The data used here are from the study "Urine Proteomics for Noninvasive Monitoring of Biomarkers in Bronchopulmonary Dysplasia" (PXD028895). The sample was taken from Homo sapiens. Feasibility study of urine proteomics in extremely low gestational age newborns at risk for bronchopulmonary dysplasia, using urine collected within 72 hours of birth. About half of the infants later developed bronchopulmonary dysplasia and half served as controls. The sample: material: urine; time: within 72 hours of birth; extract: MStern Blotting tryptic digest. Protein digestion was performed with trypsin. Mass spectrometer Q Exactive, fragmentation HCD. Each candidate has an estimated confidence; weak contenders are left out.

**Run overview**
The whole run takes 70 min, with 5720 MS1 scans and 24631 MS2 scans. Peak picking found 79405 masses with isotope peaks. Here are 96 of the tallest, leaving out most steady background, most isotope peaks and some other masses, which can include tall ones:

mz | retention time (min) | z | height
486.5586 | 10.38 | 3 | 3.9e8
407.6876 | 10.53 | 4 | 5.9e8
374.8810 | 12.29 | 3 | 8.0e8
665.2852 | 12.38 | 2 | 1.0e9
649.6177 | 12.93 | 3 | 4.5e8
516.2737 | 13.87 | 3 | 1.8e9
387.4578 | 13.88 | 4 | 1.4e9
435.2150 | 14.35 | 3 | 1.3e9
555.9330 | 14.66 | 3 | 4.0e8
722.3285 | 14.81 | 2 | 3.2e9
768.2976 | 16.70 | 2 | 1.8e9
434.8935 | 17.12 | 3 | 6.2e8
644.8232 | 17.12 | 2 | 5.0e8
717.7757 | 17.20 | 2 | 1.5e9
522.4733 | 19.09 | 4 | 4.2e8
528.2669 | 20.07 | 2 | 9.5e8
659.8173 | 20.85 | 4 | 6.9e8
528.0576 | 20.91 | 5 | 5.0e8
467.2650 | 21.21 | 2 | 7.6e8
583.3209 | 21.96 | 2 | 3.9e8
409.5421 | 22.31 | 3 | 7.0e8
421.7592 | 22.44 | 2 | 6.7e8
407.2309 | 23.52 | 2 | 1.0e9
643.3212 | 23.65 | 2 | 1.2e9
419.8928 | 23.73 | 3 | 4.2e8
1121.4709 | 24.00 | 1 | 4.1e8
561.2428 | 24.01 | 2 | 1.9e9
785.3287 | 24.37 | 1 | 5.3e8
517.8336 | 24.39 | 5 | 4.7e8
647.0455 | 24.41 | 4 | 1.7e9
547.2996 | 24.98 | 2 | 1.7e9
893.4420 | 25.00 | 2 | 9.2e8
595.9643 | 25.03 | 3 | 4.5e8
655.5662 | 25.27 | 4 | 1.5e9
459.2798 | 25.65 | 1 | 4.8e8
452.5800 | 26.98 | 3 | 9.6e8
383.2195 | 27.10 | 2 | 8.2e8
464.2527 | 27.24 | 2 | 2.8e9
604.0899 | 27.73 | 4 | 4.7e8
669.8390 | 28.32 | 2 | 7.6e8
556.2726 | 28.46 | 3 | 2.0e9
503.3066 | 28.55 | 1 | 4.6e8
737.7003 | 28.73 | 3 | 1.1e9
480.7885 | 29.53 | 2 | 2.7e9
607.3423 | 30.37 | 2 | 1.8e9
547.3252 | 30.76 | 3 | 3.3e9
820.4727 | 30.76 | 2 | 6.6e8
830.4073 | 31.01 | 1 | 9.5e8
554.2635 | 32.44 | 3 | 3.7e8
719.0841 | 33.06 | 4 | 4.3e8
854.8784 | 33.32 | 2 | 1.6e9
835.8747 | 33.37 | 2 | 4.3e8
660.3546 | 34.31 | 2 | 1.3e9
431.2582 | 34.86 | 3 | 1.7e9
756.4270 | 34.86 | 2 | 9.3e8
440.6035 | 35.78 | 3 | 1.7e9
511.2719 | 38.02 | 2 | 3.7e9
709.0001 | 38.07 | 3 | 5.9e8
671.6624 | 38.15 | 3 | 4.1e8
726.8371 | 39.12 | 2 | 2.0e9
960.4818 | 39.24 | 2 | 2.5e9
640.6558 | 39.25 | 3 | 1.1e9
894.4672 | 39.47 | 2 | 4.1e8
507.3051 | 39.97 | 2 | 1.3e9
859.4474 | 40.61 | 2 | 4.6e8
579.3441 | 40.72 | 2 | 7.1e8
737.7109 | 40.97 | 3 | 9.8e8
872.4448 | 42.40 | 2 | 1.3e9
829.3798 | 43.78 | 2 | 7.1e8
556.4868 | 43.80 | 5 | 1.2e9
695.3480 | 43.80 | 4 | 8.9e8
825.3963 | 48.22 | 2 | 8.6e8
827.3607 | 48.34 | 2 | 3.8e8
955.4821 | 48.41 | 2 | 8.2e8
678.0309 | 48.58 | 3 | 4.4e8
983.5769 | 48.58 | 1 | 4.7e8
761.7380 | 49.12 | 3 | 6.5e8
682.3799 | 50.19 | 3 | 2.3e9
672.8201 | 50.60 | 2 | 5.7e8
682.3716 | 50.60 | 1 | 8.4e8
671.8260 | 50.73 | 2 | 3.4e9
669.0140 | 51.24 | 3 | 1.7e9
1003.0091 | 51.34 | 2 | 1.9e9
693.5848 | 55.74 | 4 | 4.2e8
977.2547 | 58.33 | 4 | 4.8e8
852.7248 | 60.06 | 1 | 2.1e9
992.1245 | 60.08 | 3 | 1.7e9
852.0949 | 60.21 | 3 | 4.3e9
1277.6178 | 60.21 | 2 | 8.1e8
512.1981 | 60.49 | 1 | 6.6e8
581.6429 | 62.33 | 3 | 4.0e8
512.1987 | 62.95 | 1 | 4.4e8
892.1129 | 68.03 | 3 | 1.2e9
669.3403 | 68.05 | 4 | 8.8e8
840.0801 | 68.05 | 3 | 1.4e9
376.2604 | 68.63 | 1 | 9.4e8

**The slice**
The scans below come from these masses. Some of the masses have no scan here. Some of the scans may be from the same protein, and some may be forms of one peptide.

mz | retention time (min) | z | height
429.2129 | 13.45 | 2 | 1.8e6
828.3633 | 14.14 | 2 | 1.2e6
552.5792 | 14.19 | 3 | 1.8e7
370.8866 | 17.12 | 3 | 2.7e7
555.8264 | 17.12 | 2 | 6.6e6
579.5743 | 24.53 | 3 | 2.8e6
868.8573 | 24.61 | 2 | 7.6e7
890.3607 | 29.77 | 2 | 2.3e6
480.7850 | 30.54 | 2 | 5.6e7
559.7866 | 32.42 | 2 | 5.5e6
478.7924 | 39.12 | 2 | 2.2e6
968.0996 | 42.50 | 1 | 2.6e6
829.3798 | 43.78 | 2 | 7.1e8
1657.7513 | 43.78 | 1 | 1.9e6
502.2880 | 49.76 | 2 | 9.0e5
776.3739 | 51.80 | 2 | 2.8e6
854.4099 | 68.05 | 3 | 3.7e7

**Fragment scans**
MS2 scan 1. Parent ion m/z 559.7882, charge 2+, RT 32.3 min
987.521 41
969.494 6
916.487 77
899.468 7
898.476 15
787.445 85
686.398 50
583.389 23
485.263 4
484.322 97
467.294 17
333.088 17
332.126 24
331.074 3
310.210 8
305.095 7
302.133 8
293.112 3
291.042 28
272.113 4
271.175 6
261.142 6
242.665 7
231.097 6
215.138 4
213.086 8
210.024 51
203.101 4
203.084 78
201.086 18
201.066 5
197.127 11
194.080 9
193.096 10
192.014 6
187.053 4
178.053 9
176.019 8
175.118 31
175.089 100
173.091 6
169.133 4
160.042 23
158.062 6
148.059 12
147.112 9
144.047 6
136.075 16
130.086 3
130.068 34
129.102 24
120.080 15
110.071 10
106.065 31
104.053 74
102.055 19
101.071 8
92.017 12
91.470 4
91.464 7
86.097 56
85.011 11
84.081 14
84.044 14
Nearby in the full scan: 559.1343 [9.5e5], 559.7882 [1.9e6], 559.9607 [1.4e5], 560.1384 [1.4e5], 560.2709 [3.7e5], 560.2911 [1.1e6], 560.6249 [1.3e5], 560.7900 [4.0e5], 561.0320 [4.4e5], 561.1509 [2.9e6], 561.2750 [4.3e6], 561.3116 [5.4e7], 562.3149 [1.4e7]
Proposed sequence: MAETCVPVLR (0.99)
Protein: Uromodulin (UMOD, P07911)
Labelled peaks:
m/z 175.089: a2
m/z 484.322: y4
m/z 787.445: y7
m/z 203.084: b2
m/z 916.487: y8
m/z 104.053: imm M
m/z 86.097: imm L/I
m/z 686.398: y6
m/z 987.521: y9
m/z 175.118: y1
m/z 332.126: b3
m/z 583.389: y5
m/z 102.055: imm E
m/z 201.086: int(AE)
m/z 467.294: y4-NH3
m/z 898.476: y8-H2O
m/z 84.044: imm E-H2O
m/z 197.127: int(VP)
m/z 302.133: int(AET)
m/z 310.210: int(PVL)
m/z 213.086: int(ET-H2O)
m/z 899.468: y8-NH3
m/z 173.091: int(AE-CO)
m/z 231.097: int(ET)
m/z 271.175: y2-NH3
m/z 485.263: y9-H2O++
m/z 203.101: int(ET-CO)
m/z 169.133: int(VP-CO)

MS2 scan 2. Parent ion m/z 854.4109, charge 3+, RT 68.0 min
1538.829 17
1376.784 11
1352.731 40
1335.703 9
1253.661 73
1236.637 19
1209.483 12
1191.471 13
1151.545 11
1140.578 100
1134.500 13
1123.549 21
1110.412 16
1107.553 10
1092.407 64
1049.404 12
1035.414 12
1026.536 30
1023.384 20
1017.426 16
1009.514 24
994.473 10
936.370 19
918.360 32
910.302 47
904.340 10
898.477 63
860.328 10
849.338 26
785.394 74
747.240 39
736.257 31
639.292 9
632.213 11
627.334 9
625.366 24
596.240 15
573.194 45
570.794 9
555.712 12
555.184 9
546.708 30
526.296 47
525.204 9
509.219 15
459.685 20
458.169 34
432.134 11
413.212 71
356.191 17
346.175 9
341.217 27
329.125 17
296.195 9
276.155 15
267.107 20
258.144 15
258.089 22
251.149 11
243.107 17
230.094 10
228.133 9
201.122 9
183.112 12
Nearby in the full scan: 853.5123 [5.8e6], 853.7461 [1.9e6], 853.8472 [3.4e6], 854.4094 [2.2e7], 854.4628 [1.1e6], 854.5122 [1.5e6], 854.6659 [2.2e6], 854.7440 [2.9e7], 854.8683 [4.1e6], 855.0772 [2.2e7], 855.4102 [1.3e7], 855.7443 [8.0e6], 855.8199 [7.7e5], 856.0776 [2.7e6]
Proposed sequence: [Carbamyl]-MPC[Carbamidomethyl]AEDYLSVVLNQLC[Carbamidomethyl]VLHEK (0.80); something unlisted (0.20)
Protein: Albumin (ALB, P02768), if the peptide is right
Labelled peaks:
m/z 1140.578: y9
m/z 785.394: y6
m/z 1253.661: y10
m/z 413.212: y3
m/z 1092.407: b9-H2O
m/z 898.477: y7
m/z 526.296: y4
m/z 910.302: b7
m/z 573.194: int(PC[Carbamidomethyl]AED)
m/z 1352.731: y11
m/z 747.240: b6
m/z 458.169: int(PC[Carbamidomethyl]AE)
m/z 736.257: int(PC[Carbamidomethyl]AEDY)
m/z 1026.536: y8
m/z 625.366: y5
m/z 1009.514: y8-NH3
m/z 258.089: int(PC[Carbamidomethyl])
m/z 1123.549: y9-NH3
m/z 267.107: int(HE)
m/z 1023.384: b8
m/z 1236.637: y10-NH3
m/z 356.191: int(LNQ)
m/z 1538.829: y13
m/z 243.107: int(NQ)
m/z 329.125: int(PC[Carbamidomethyl]A)
m/z 1110.412: b9
m/z 258.144: y2-H2O
m/z 276.155: y2
m/z 1191.471: b10-H2O
m/z 1209.483: b10
m/z 183.112: int(LS-H2O)
m/z 251.149: int(LH)
m/z 432.134: b3
m/z 632.213: b5
m/z 230.094: int(PC[Carbamidomethyl]-CO)
m/z 201.122: int(LS)
m/z 1335.703: y11-NH3
m/z 570.794: y9++
m/z 228.133: int(LN)
m/z 627.334: y10++

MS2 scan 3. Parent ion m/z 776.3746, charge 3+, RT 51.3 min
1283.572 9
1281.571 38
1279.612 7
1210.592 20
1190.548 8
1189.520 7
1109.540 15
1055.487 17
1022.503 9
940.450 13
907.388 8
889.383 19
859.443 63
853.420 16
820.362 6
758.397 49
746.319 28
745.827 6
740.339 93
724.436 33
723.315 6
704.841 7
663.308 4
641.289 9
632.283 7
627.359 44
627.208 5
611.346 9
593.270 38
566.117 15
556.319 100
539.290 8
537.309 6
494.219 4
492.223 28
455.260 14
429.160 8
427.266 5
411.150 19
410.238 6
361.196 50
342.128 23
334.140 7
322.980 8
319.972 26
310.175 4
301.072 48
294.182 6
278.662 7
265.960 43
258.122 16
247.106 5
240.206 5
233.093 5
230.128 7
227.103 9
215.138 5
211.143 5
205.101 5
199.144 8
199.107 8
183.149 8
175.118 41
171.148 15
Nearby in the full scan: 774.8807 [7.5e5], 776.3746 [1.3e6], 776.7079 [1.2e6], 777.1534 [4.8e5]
Proposed sequence: WALDNGYSPITSYTMAPVANR (0.99)
Protein: Transforming growth factor beta receptor type 3 (TGFBR3, Q03167)
Labelled peaks:
m/z 556.319: y5
m/z 859.443: y8
m/z 758.397: y7
m/z 627.359: y6
m/z 175.118: y1
m/z 1210.592: y11
m/z 889.383: b8-H2O
m/z 258.122: b2
m/z 1109.540: y10
m/z 1022.503: y9
m/z 907.388: b8
m/z 539.290: y5-NH3
m/z 278.662: y5++
m/z 230.128: a2
m/z 820.362: b7

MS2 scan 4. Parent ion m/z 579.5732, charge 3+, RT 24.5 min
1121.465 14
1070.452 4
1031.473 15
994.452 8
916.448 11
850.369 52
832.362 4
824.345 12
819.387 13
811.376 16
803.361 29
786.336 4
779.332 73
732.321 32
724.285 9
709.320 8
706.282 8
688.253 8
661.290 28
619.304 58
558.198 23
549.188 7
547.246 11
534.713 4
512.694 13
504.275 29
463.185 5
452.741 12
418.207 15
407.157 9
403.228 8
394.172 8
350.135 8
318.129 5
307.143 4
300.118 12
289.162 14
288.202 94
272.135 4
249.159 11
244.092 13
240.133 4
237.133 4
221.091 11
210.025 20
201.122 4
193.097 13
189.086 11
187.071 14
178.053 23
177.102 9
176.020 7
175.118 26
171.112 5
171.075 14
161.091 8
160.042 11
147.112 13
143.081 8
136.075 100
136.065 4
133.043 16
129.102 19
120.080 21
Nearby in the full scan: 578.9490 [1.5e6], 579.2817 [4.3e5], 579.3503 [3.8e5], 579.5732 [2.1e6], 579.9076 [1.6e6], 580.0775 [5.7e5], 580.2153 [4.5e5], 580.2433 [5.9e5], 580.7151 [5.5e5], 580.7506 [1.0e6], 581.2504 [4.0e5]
Proposed sequence: STEYGEGYAC[Carbamidomethyl]DTDLR (0.99)
Protein: Uromodulin (UMOD, P07911)
Labelled peaks:
m/z 136.075: imm Y
m/z 288.202: y2
m/z 779.332: y6
m/z 619.304: y5
m/z 850.369: y7
m/z 504.275: y4
m/z 175.118: y1
m/z 133.043: imm C(cam)
m/z 171.075: b2-H2O
m/z 187.071: int(GE)
m/z 193.097: int(YG-CO)
m/z 244.092: int(GEG)
m/z 300.118: b3-H2O
m/z 221.091: int(YG)
m/z 189.086: b2
m/z 407.157: int(YGEG)
m/z 161.091: a2
m/z 403.228: y3
m/z 350.135: int(EYG)
m/z 463.185: b4-H2O
m/z 318.129: b3
m/z 1070.452: y9
m/z 832.362: y7-H2O
Apparently also in the isolation window: IGFEEKDIAANEENR [z=3] - b2 171.112, y2 289.162, y4 547.246, y5 661.290, y6 732.321, y7 803.361, b7 819.387, y8 916.448, y9 1031.473

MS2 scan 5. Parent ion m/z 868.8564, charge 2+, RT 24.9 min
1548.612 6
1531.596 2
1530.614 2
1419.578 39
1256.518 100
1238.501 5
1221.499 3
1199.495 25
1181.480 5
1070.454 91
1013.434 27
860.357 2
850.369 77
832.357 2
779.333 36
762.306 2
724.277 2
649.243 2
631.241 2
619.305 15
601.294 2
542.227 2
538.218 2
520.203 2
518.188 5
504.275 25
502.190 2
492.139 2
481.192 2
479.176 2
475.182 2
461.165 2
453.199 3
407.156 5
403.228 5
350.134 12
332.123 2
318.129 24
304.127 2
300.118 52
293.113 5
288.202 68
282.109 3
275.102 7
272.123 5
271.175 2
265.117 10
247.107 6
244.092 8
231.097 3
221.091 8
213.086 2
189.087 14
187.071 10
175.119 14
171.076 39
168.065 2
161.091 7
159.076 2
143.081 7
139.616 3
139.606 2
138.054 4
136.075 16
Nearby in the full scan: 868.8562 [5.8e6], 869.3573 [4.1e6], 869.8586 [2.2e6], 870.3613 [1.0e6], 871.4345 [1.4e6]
The same neutral mass as scan 4, in a different charge state and at about the same time. Shared peaks include that scan's y1, y2, y3, y4, y5, y6, y7 and y9.
Proposed sequence: STEYGEGYAC[Carbamidomethyl]DTDLR (0.99)
Protein: Uromodulin (UMOD, P07911)
Labelled peaks:
m/z 1256.518: y11
m/z 1070.454: y9
m/z 850.369: y7
m/z 288.202: y2
m/z 300.118: b3-H2O
m/z 171.076: b2-H2O
m/z 1419.578: y12
m/z 779.333: y6
m/z 1013.434: y8
m/z 1199.495: y10
m/z 504.275: y4
m/z 318.129: b3
m/z 136.075: imm Y
m/z 619.305: y5
m/z 175.119: y1
m/z 189.087: b2
m/z 350.134: int(EYG)
m/z 187.071: int(GE)
m/z 265.117: int(EY-CO)
m/z 221.091: int(YG)
m/z 244.092: int(GEG)
m/z 275.102: int(EY-H2O)
m/z 161.091: a2
m/z 1548.612: y13
m/z 407.156: int(YGEG)
m/z 1181.480: y10-H2O
m/z 293.113: int(EY)
m/z 1238.501: y11-H2O
m/z 403.228: y3
m/z 453.199: a4
m/z 231.097: int(TE)
m/z 1531.596: y13-NH3
m/z 762.306: y6-NH3
m/z 649.243: b6-H2O
m/z 1530.614: y13-H2O
m/z 481.192: b4
m/z 832.357: y7-H2O
m/z 520.203: b5-H2O
m/z 271.175: y2-NH3
m/z 724.277: b7
m/z 492.139: int(C[Carbamidomethyl]DTD)
m/z 538.218: b5
m/z 479.176: int(EYGE)
m/z 332.123: int(EYG-H2O)
m/z 601.294: y5-H2O
m/z 213.086: int(TE-H2O)
m/z 159.076: int(GE-CO)

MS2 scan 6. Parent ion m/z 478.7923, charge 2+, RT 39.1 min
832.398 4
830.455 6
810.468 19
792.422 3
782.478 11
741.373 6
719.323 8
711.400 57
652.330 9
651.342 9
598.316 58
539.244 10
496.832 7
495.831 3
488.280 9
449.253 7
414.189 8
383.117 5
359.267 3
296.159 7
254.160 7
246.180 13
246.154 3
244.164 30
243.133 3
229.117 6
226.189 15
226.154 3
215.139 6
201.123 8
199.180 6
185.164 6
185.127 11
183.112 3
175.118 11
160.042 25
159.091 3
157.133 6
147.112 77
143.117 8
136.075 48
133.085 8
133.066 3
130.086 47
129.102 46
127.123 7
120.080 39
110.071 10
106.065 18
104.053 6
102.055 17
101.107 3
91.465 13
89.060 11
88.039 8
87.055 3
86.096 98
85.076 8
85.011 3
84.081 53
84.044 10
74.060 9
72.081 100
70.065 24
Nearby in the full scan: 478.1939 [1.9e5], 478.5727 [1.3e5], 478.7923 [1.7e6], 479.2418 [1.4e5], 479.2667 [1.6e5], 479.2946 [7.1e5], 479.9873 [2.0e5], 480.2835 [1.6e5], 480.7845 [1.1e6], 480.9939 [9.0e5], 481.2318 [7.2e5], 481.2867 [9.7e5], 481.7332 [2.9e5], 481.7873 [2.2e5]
Proposed sequence: TVPDGKLVK (0.85); something unlisted (0.15)
Protein: Splicing factor, suppressor of white-apricot homolog (SFSWAP, Q12872)
Labelled peaks:
m/z 72.081: imm V
m/z 86.096: imm L/I
m/z 147.112: y1
m/z 598.316: b6
m/z 711.400: b7
m/z 84.081: imm K-NH3
m/z 130.086: y1-NH3
m/z 129.102: y1-H2O
m/z 70.065: imm P
m/z 810.468: b8
m/z 246.180: y2
m/z 782.478: a8
m/z 74.060: a1
m/z 201.123: b2
m/z 88.039: imm D
m/z 101.107: imm K
m/z 183.112: b2-H2O
m/z 359.267: y3

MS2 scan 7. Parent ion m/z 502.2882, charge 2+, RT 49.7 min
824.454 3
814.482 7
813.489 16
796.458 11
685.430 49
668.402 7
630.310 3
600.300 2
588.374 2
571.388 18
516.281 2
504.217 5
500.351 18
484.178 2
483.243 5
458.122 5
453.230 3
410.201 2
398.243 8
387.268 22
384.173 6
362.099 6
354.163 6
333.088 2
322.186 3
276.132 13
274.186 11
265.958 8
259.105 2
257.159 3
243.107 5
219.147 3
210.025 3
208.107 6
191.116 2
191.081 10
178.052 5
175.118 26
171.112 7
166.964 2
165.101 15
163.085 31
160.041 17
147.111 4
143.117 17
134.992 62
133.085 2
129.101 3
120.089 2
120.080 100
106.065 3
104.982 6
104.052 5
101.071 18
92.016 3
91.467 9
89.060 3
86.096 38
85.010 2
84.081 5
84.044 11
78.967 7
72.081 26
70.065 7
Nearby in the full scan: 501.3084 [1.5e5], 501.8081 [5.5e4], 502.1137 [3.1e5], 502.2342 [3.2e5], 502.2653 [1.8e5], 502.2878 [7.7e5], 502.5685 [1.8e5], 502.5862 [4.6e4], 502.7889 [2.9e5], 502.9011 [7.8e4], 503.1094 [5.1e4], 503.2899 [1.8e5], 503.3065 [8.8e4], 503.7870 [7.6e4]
Proposed sequence: [Carbamyl]-FQNALLVR (0.45); [Carbamyl]-FQNALIVR (0.45)
The I/L forms fit the peaks equally well.
Protein: Albumin (ALB, P02768)
Labelled peaks for the first candidate:
m/z 120.080: imm F
m/z 685.430: y6
m/z 86.096: imm L/I
m/z 163.085: a1
m/z 175.118: y1
m/z 72.081: imm V
m/z 387.268: y3
m/z 101.071: imm Q
m/z 500.351: y4
m/z 571.388: y5
m/z 813.489: y7
m/z 84.044: imm Q-NH3
m/z 274.186: y2
m/z 796.458: y7-NH3
m/z 191.081: b1
m/z 668.402: y6-NH3
m/z 243.107: int(QN)
m/z 504.217: b4
m/z 257.159: y2-NH3

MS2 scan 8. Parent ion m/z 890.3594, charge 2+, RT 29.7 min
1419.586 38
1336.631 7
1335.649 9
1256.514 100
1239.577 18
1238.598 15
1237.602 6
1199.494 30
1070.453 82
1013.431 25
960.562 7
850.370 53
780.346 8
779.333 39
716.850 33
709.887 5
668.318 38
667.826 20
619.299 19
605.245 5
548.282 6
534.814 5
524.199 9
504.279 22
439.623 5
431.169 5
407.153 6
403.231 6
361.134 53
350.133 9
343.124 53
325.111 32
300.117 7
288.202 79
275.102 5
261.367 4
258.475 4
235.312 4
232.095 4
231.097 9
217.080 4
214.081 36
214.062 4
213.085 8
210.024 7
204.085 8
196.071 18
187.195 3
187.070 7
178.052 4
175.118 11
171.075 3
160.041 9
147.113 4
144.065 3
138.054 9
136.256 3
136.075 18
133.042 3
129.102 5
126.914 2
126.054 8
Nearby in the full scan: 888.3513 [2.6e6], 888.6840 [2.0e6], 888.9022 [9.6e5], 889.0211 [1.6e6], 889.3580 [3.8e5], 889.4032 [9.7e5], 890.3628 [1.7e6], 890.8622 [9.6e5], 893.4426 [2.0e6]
Against scan 5, the neutral mass is about 43.01 Da heavier. Recurring here: scan 5's y5, y6, y7, y8, y9, y10, y11 and y12. Shifted by that mass: that scan's b2 to 232.095, b3 to 361.134, b4 to 524.199.
Proposed sequence: [Carbamyl]-STEYGEGYAC[Carbamidomethyl]DTDLR (0.90)
Protein: Uromodulin (UMOD, P07911)
Labelled peaks:
m/z 1256.514: y11
m/z 1070.453: y9
m/z 288.202: y2
m/z 850.370: y7
m/z 361.134: b3
m/z 343.124: b3-H2O
m/z 779.333: y6
m/z 1419.586: y12
m/z 214.081: b2-H2O
m/z 1199.494: y10
m/z 1013.431: y8
m/z 504.279: y4
m/z 619.299: y5
m/z 136.075: imm Y
m/z 175.118: y1
m/z 524.199: b4
m/z 350.133: int(EYG)
m/z 231.097: int(TE)
m/z 213.085: int(TE-H2O)
m/z 187.070: int(GE)
m/z 407.153: int(YGEG)
m/z 403.231: y3
m/z 232.095: b2
m/z 217.080: int(DT)
m/z 133.042: imm C(cam)

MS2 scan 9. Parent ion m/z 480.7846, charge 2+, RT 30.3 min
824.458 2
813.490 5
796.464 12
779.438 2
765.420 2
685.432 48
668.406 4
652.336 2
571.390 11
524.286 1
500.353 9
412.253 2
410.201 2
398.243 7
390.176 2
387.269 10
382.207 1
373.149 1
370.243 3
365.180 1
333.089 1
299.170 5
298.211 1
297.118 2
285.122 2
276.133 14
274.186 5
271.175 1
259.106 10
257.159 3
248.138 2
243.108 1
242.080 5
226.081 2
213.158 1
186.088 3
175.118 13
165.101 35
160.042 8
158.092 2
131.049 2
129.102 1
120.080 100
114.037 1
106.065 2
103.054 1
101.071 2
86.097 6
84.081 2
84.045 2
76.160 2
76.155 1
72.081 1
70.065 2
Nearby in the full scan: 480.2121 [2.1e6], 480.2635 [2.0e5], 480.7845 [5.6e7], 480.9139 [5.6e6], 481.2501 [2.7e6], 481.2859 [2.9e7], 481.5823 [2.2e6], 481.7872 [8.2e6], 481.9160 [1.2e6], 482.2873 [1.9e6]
Proposed sequence: FQNALLVR (0.50); FQNALIVR (0.50)
The I/L forms fit the peaks equally well.
Protein: Albumin (ALB, P02768)
Labelled peaks for the first candidate:
m/z 120.080: imm F
m/z 685.432: y6
m/z 276.133: b2
m/z 175.118: y1
m/z 796.464: y7-NH3
m/z 571.390: y5
m/z 387.269: y3
m/z 259.106: b2-NH3
m/z 500.353: y4
m/z 86.097: imm L/I
m/z 274.186: y2
m/z 299.170: int(NAL)
m/z 813.490: y7
m/z 668.406: y6-NH3
m/z 186.088: int(NA)
m/z 370.243: y3-NH3
m/z 257.159: y2-NH3
m/z 412.253: int(NALL)
m/z 101.071: imm Q
m/z 84.045: imm Q-NH3
m/z 390.176: b3
m/z 158.092: y1-NH3
m/z 248.138: a2
m/z 72.081: imm V
m/z 243.108: int(QN)
m/z 373.149: b3-NH3
m/z 213.158: int(LV)
m/z 298.211: int(ALL)

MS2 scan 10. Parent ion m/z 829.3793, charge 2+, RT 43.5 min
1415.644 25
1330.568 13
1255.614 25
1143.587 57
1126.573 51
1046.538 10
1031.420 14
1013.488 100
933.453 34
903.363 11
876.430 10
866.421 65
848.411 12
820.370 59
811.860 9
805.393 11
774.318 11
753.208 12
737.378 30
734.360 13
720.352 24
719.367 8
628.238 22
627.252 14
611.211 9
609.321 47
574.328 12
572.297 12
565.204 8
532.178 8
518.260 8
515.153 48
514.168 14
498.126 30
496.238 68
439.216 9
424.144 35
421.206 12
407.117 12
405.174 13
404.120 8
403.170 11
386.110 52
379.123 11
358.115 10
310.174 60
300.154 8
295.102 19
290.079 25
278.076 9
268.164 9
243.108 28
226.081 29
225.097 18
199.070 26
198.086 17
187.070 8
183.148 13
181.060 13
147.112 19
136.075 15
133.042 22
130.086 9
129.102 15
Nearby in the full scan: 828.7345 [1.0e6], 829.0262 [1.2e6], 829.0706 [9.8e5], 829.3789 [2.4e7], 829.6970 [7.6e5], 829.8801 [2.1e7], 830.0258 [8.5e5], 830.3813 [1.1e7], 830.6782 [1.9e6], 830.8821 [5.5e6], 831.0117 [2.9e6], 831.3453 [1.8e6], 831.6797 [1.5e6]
Proposed sequence: QNC[Carbamidomethyl]ELFEQLGEYK (0.99)
Protein: Albumin (ALB, P02768)
Labelled peaks:
m/z 1013.488: y8
m/z 496.238: y4
m/z 866.421: y7
m/z 310.174: y2
m/z 820.370: precursor-H2O++
m/z 386.110: b3-NH3
m/z 1126.573: y9
m/z 515.153: b4-NH3
m/z 609.321: y5
m/z 737.378: y6
m/z 226.081: b2-NH3
m/z 243.108: b2
m/z 290.079: int(C[Carbamidomethyl]E)
m/z 1415.644: y11
m/z 1255.614: y10
m/z 720.352: y6-NH3
m/z 628.238: b5-NH3
m/z 133.042: imm C(cam)
m/z 147.112: y1
m/z 225.097: b2-H2O
m/z 129.102: y1-H2O
m/z 136.075: imm Y
m/z 627.252: b5-H2O
m/z 514.168: b4-H2O
m/z 1031.420: b8-H2O
m/z 1330.568: b11-H2O
m/z 405.174: int(FEQ)
m/z 848.411: y7-H2O
m/z 421.206: y3-H2O
m/z 903.363: b7-H2O
m/z 774.318: b6-H2O
m/z 439.216: y3
m/z 130.086: y1-NH3
m/z 532.178: b4
m/z 300.154: int(LGE)
m/z 518.260: int(LFEQ)
m/z 719.367: y6-H2O
m/z 404.120: int(NC[Carbamidomethyl]E)
m/z 187.070: int(GE)

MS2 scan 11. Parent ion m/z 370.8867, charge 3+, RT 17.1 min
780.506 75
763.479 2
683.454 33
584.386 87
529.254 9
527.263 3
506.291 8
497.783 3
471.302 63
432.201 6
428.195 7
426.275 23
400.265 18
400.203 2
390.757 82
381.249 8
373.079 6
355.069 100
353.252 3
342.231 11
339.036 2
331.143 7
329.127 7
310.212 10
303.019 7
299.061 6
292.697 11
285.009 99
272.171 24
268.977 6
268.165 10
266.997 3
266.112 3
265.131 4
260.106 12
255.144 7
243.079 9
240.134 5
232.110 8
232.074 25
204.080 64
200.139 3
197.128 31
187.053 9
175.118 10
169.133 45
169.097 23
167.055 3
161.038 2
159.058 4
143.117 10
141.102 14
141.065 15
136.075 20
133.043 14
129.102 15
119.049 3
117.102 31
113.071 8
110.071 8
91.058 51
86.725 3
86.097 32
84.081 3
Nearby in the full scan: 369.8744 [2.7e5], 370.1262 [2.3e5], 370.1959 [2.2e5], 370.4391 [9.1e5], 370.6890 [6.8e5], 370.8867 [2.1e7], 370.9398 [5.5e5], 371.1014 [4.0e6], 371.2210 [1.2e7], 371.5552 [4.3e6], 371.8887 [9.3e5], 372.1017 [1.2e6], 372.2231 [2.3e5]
Proposed sequence: VPIGC[Carbamidomethyl]PAKLR (0.90)
Protein: Isoform 2 of Vacuolar ATPase assembly protein VMA22 (VMA22, Q96NT0-2)
Labelled peaks:
m/z 584.386: y5
m/z 169.133: a2
m/z 86.097: imm L/I
m/z 197.128: b2
m/z 133.043: imm C(cam)
m/z 292.697: y5++
m/z 175.118: y1
m/z 310.212: b3
m/z 506.291: y9++
m/z 84.081: imm K-NH3
m/z 497.783: y9-NH3++
m/z 527.263: b5
m/z 200.139: y3-NH3++

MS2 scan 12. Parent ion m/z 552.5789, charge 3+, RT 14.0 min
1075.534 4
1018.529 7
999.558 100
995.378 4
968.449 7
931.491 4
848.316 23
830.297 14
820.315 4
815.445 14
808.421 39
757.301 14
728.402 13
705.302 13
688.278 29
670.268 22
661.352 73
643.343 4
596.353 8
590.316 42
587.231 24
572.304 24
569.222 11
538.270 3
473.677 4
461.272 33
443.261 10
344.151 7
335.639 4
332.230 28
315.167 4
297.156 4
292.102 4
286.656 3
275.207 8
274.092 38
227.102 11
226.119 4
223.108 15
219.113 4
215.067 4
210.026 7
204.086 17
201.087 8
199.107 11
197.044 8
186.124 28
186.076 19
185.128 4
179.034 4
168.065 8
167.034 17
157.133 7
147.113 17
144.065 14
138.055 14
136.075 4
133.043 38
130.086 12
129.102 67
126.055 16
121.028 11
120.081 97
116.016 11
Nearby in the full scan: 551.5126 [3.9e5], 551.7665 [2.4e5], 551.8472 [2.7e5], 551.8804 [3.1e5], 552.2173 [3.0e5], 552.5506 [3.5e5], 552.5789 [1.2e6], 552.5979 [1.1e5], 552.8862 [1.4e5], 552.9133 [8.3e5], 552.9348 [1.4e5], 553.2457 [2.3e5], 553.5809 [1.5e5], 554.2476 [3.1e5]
Proposed sequence: [Formyl]-ADDKETC[Carbamidomethyl]FAEEGKK (0.90)
Protein: Albumin (ALB, P02768)
Labelled peaks:
m/z 120.081: imm F
m/z 661.352: y6
m/z 129.102: y1-H2O
m/z 590.316: y5
m/z 808.421: y7
m/z 133.043: imm C(cam)
m/z 461.272: y4
m/z 688.278: b6
m/z 332.230: y3
m/z 186.124: int(GK)
m/z 587.231: b5
m/z 572.304: y5-H2O
m/z 848.316: b7
m/z 670.268: b6-H2O
m/z 147.113: y1
m/z 830.297: b7-H2O
m/z 130.086: y1-NH3
m/z 569.222: b5-H2O
m/z 443.261: y4-H2O
m/z 201.087: int(AE)
m/z 275.207: y2
m/z 968.449: y8
m/z 297.156: int(EGK-H2O)
m/z 995.378: b8
m/z 643.343: y6-H2O
m/z 219.113: int(FA)
m/z 335.639: b6-H2O++
m/z 215.067: b2
m/z 820.315: a7
m/z 315.167: int(EGK)
m/z 286.656: y5-H2O++

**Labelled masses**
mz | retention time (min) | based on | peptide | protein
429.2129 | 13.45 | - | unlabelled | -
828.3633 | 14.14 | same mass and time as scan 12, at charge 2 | [Formyl]-ADDKETC[Carbamidomethyl]FAEEGKK | ALB
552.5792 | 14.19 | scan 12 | [Formyl]-ADDKETC[Carbamidomethyl]FAEEGKK | ALB
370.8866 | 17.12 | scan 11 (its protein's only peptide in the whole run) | VPIGC[Carbamidomethyl]PAKLR | VMA22 (rests on one peptide)
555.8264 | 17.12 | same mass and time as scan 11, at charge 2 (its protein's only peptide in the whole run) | VPIGC[Carbamidomethyl]PAKLR | VMA22 (rests on one peptide)
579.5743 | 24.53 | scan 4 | STEYGEGYAC[Carbamidomethyl]DTDLR | UMOD
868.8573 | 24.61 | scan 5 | STEYGEGYAC[Carbamidomethyl]DTDLR | UMOD
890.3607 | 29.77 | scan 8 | [Carbamyl]-STEYGEGYAC[Carbamidomethyl]DTDLR | UMOD
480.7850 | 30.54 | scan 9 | FQNALLVR (I or L uncertain) | ALB
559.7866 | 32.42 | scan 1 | MAETCVPVLR | UMOD
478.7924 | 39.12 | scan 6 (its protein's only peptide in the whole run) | TVPDGKLVK | SFSWAP (rests on one peptide)
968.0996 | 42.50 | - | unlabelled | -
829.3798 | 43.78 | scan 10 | QNC[Carbamidomethyl]ELFEQLGEYK | ALB
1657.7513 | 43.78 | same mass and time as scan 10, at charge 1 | QNC[Carbamidomethyl]ELFEQLGEYK | ALB
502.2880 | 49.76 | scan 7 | [Carbamyl]-FQNALLVR (I or L uncertain) | ALB
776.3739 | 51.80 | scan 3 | WALDNGYSPITSYTMAPVANR | TGFBR3
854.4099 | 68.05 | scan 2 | [Carbamyl]-MPC[Carbamidomethyl]AEDYLSVVLNQLC[Carbamidomethyl]VLHEK (uncertain) | ALB, if the peptide is right

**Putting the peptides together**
- Scans 1, 4, 5 and 8: 2 peptides of Uromodulin (UMOD, P07911). These scans cover residues 186-200 and 213-222 of its 640 residues.
- Scans 7, 9, 10 and 12: 3 peptides of Albumin (ALB, P02768). These scans cover residues 414-434 and 585-598 of its 609 residues. Scan 2 may belong here too.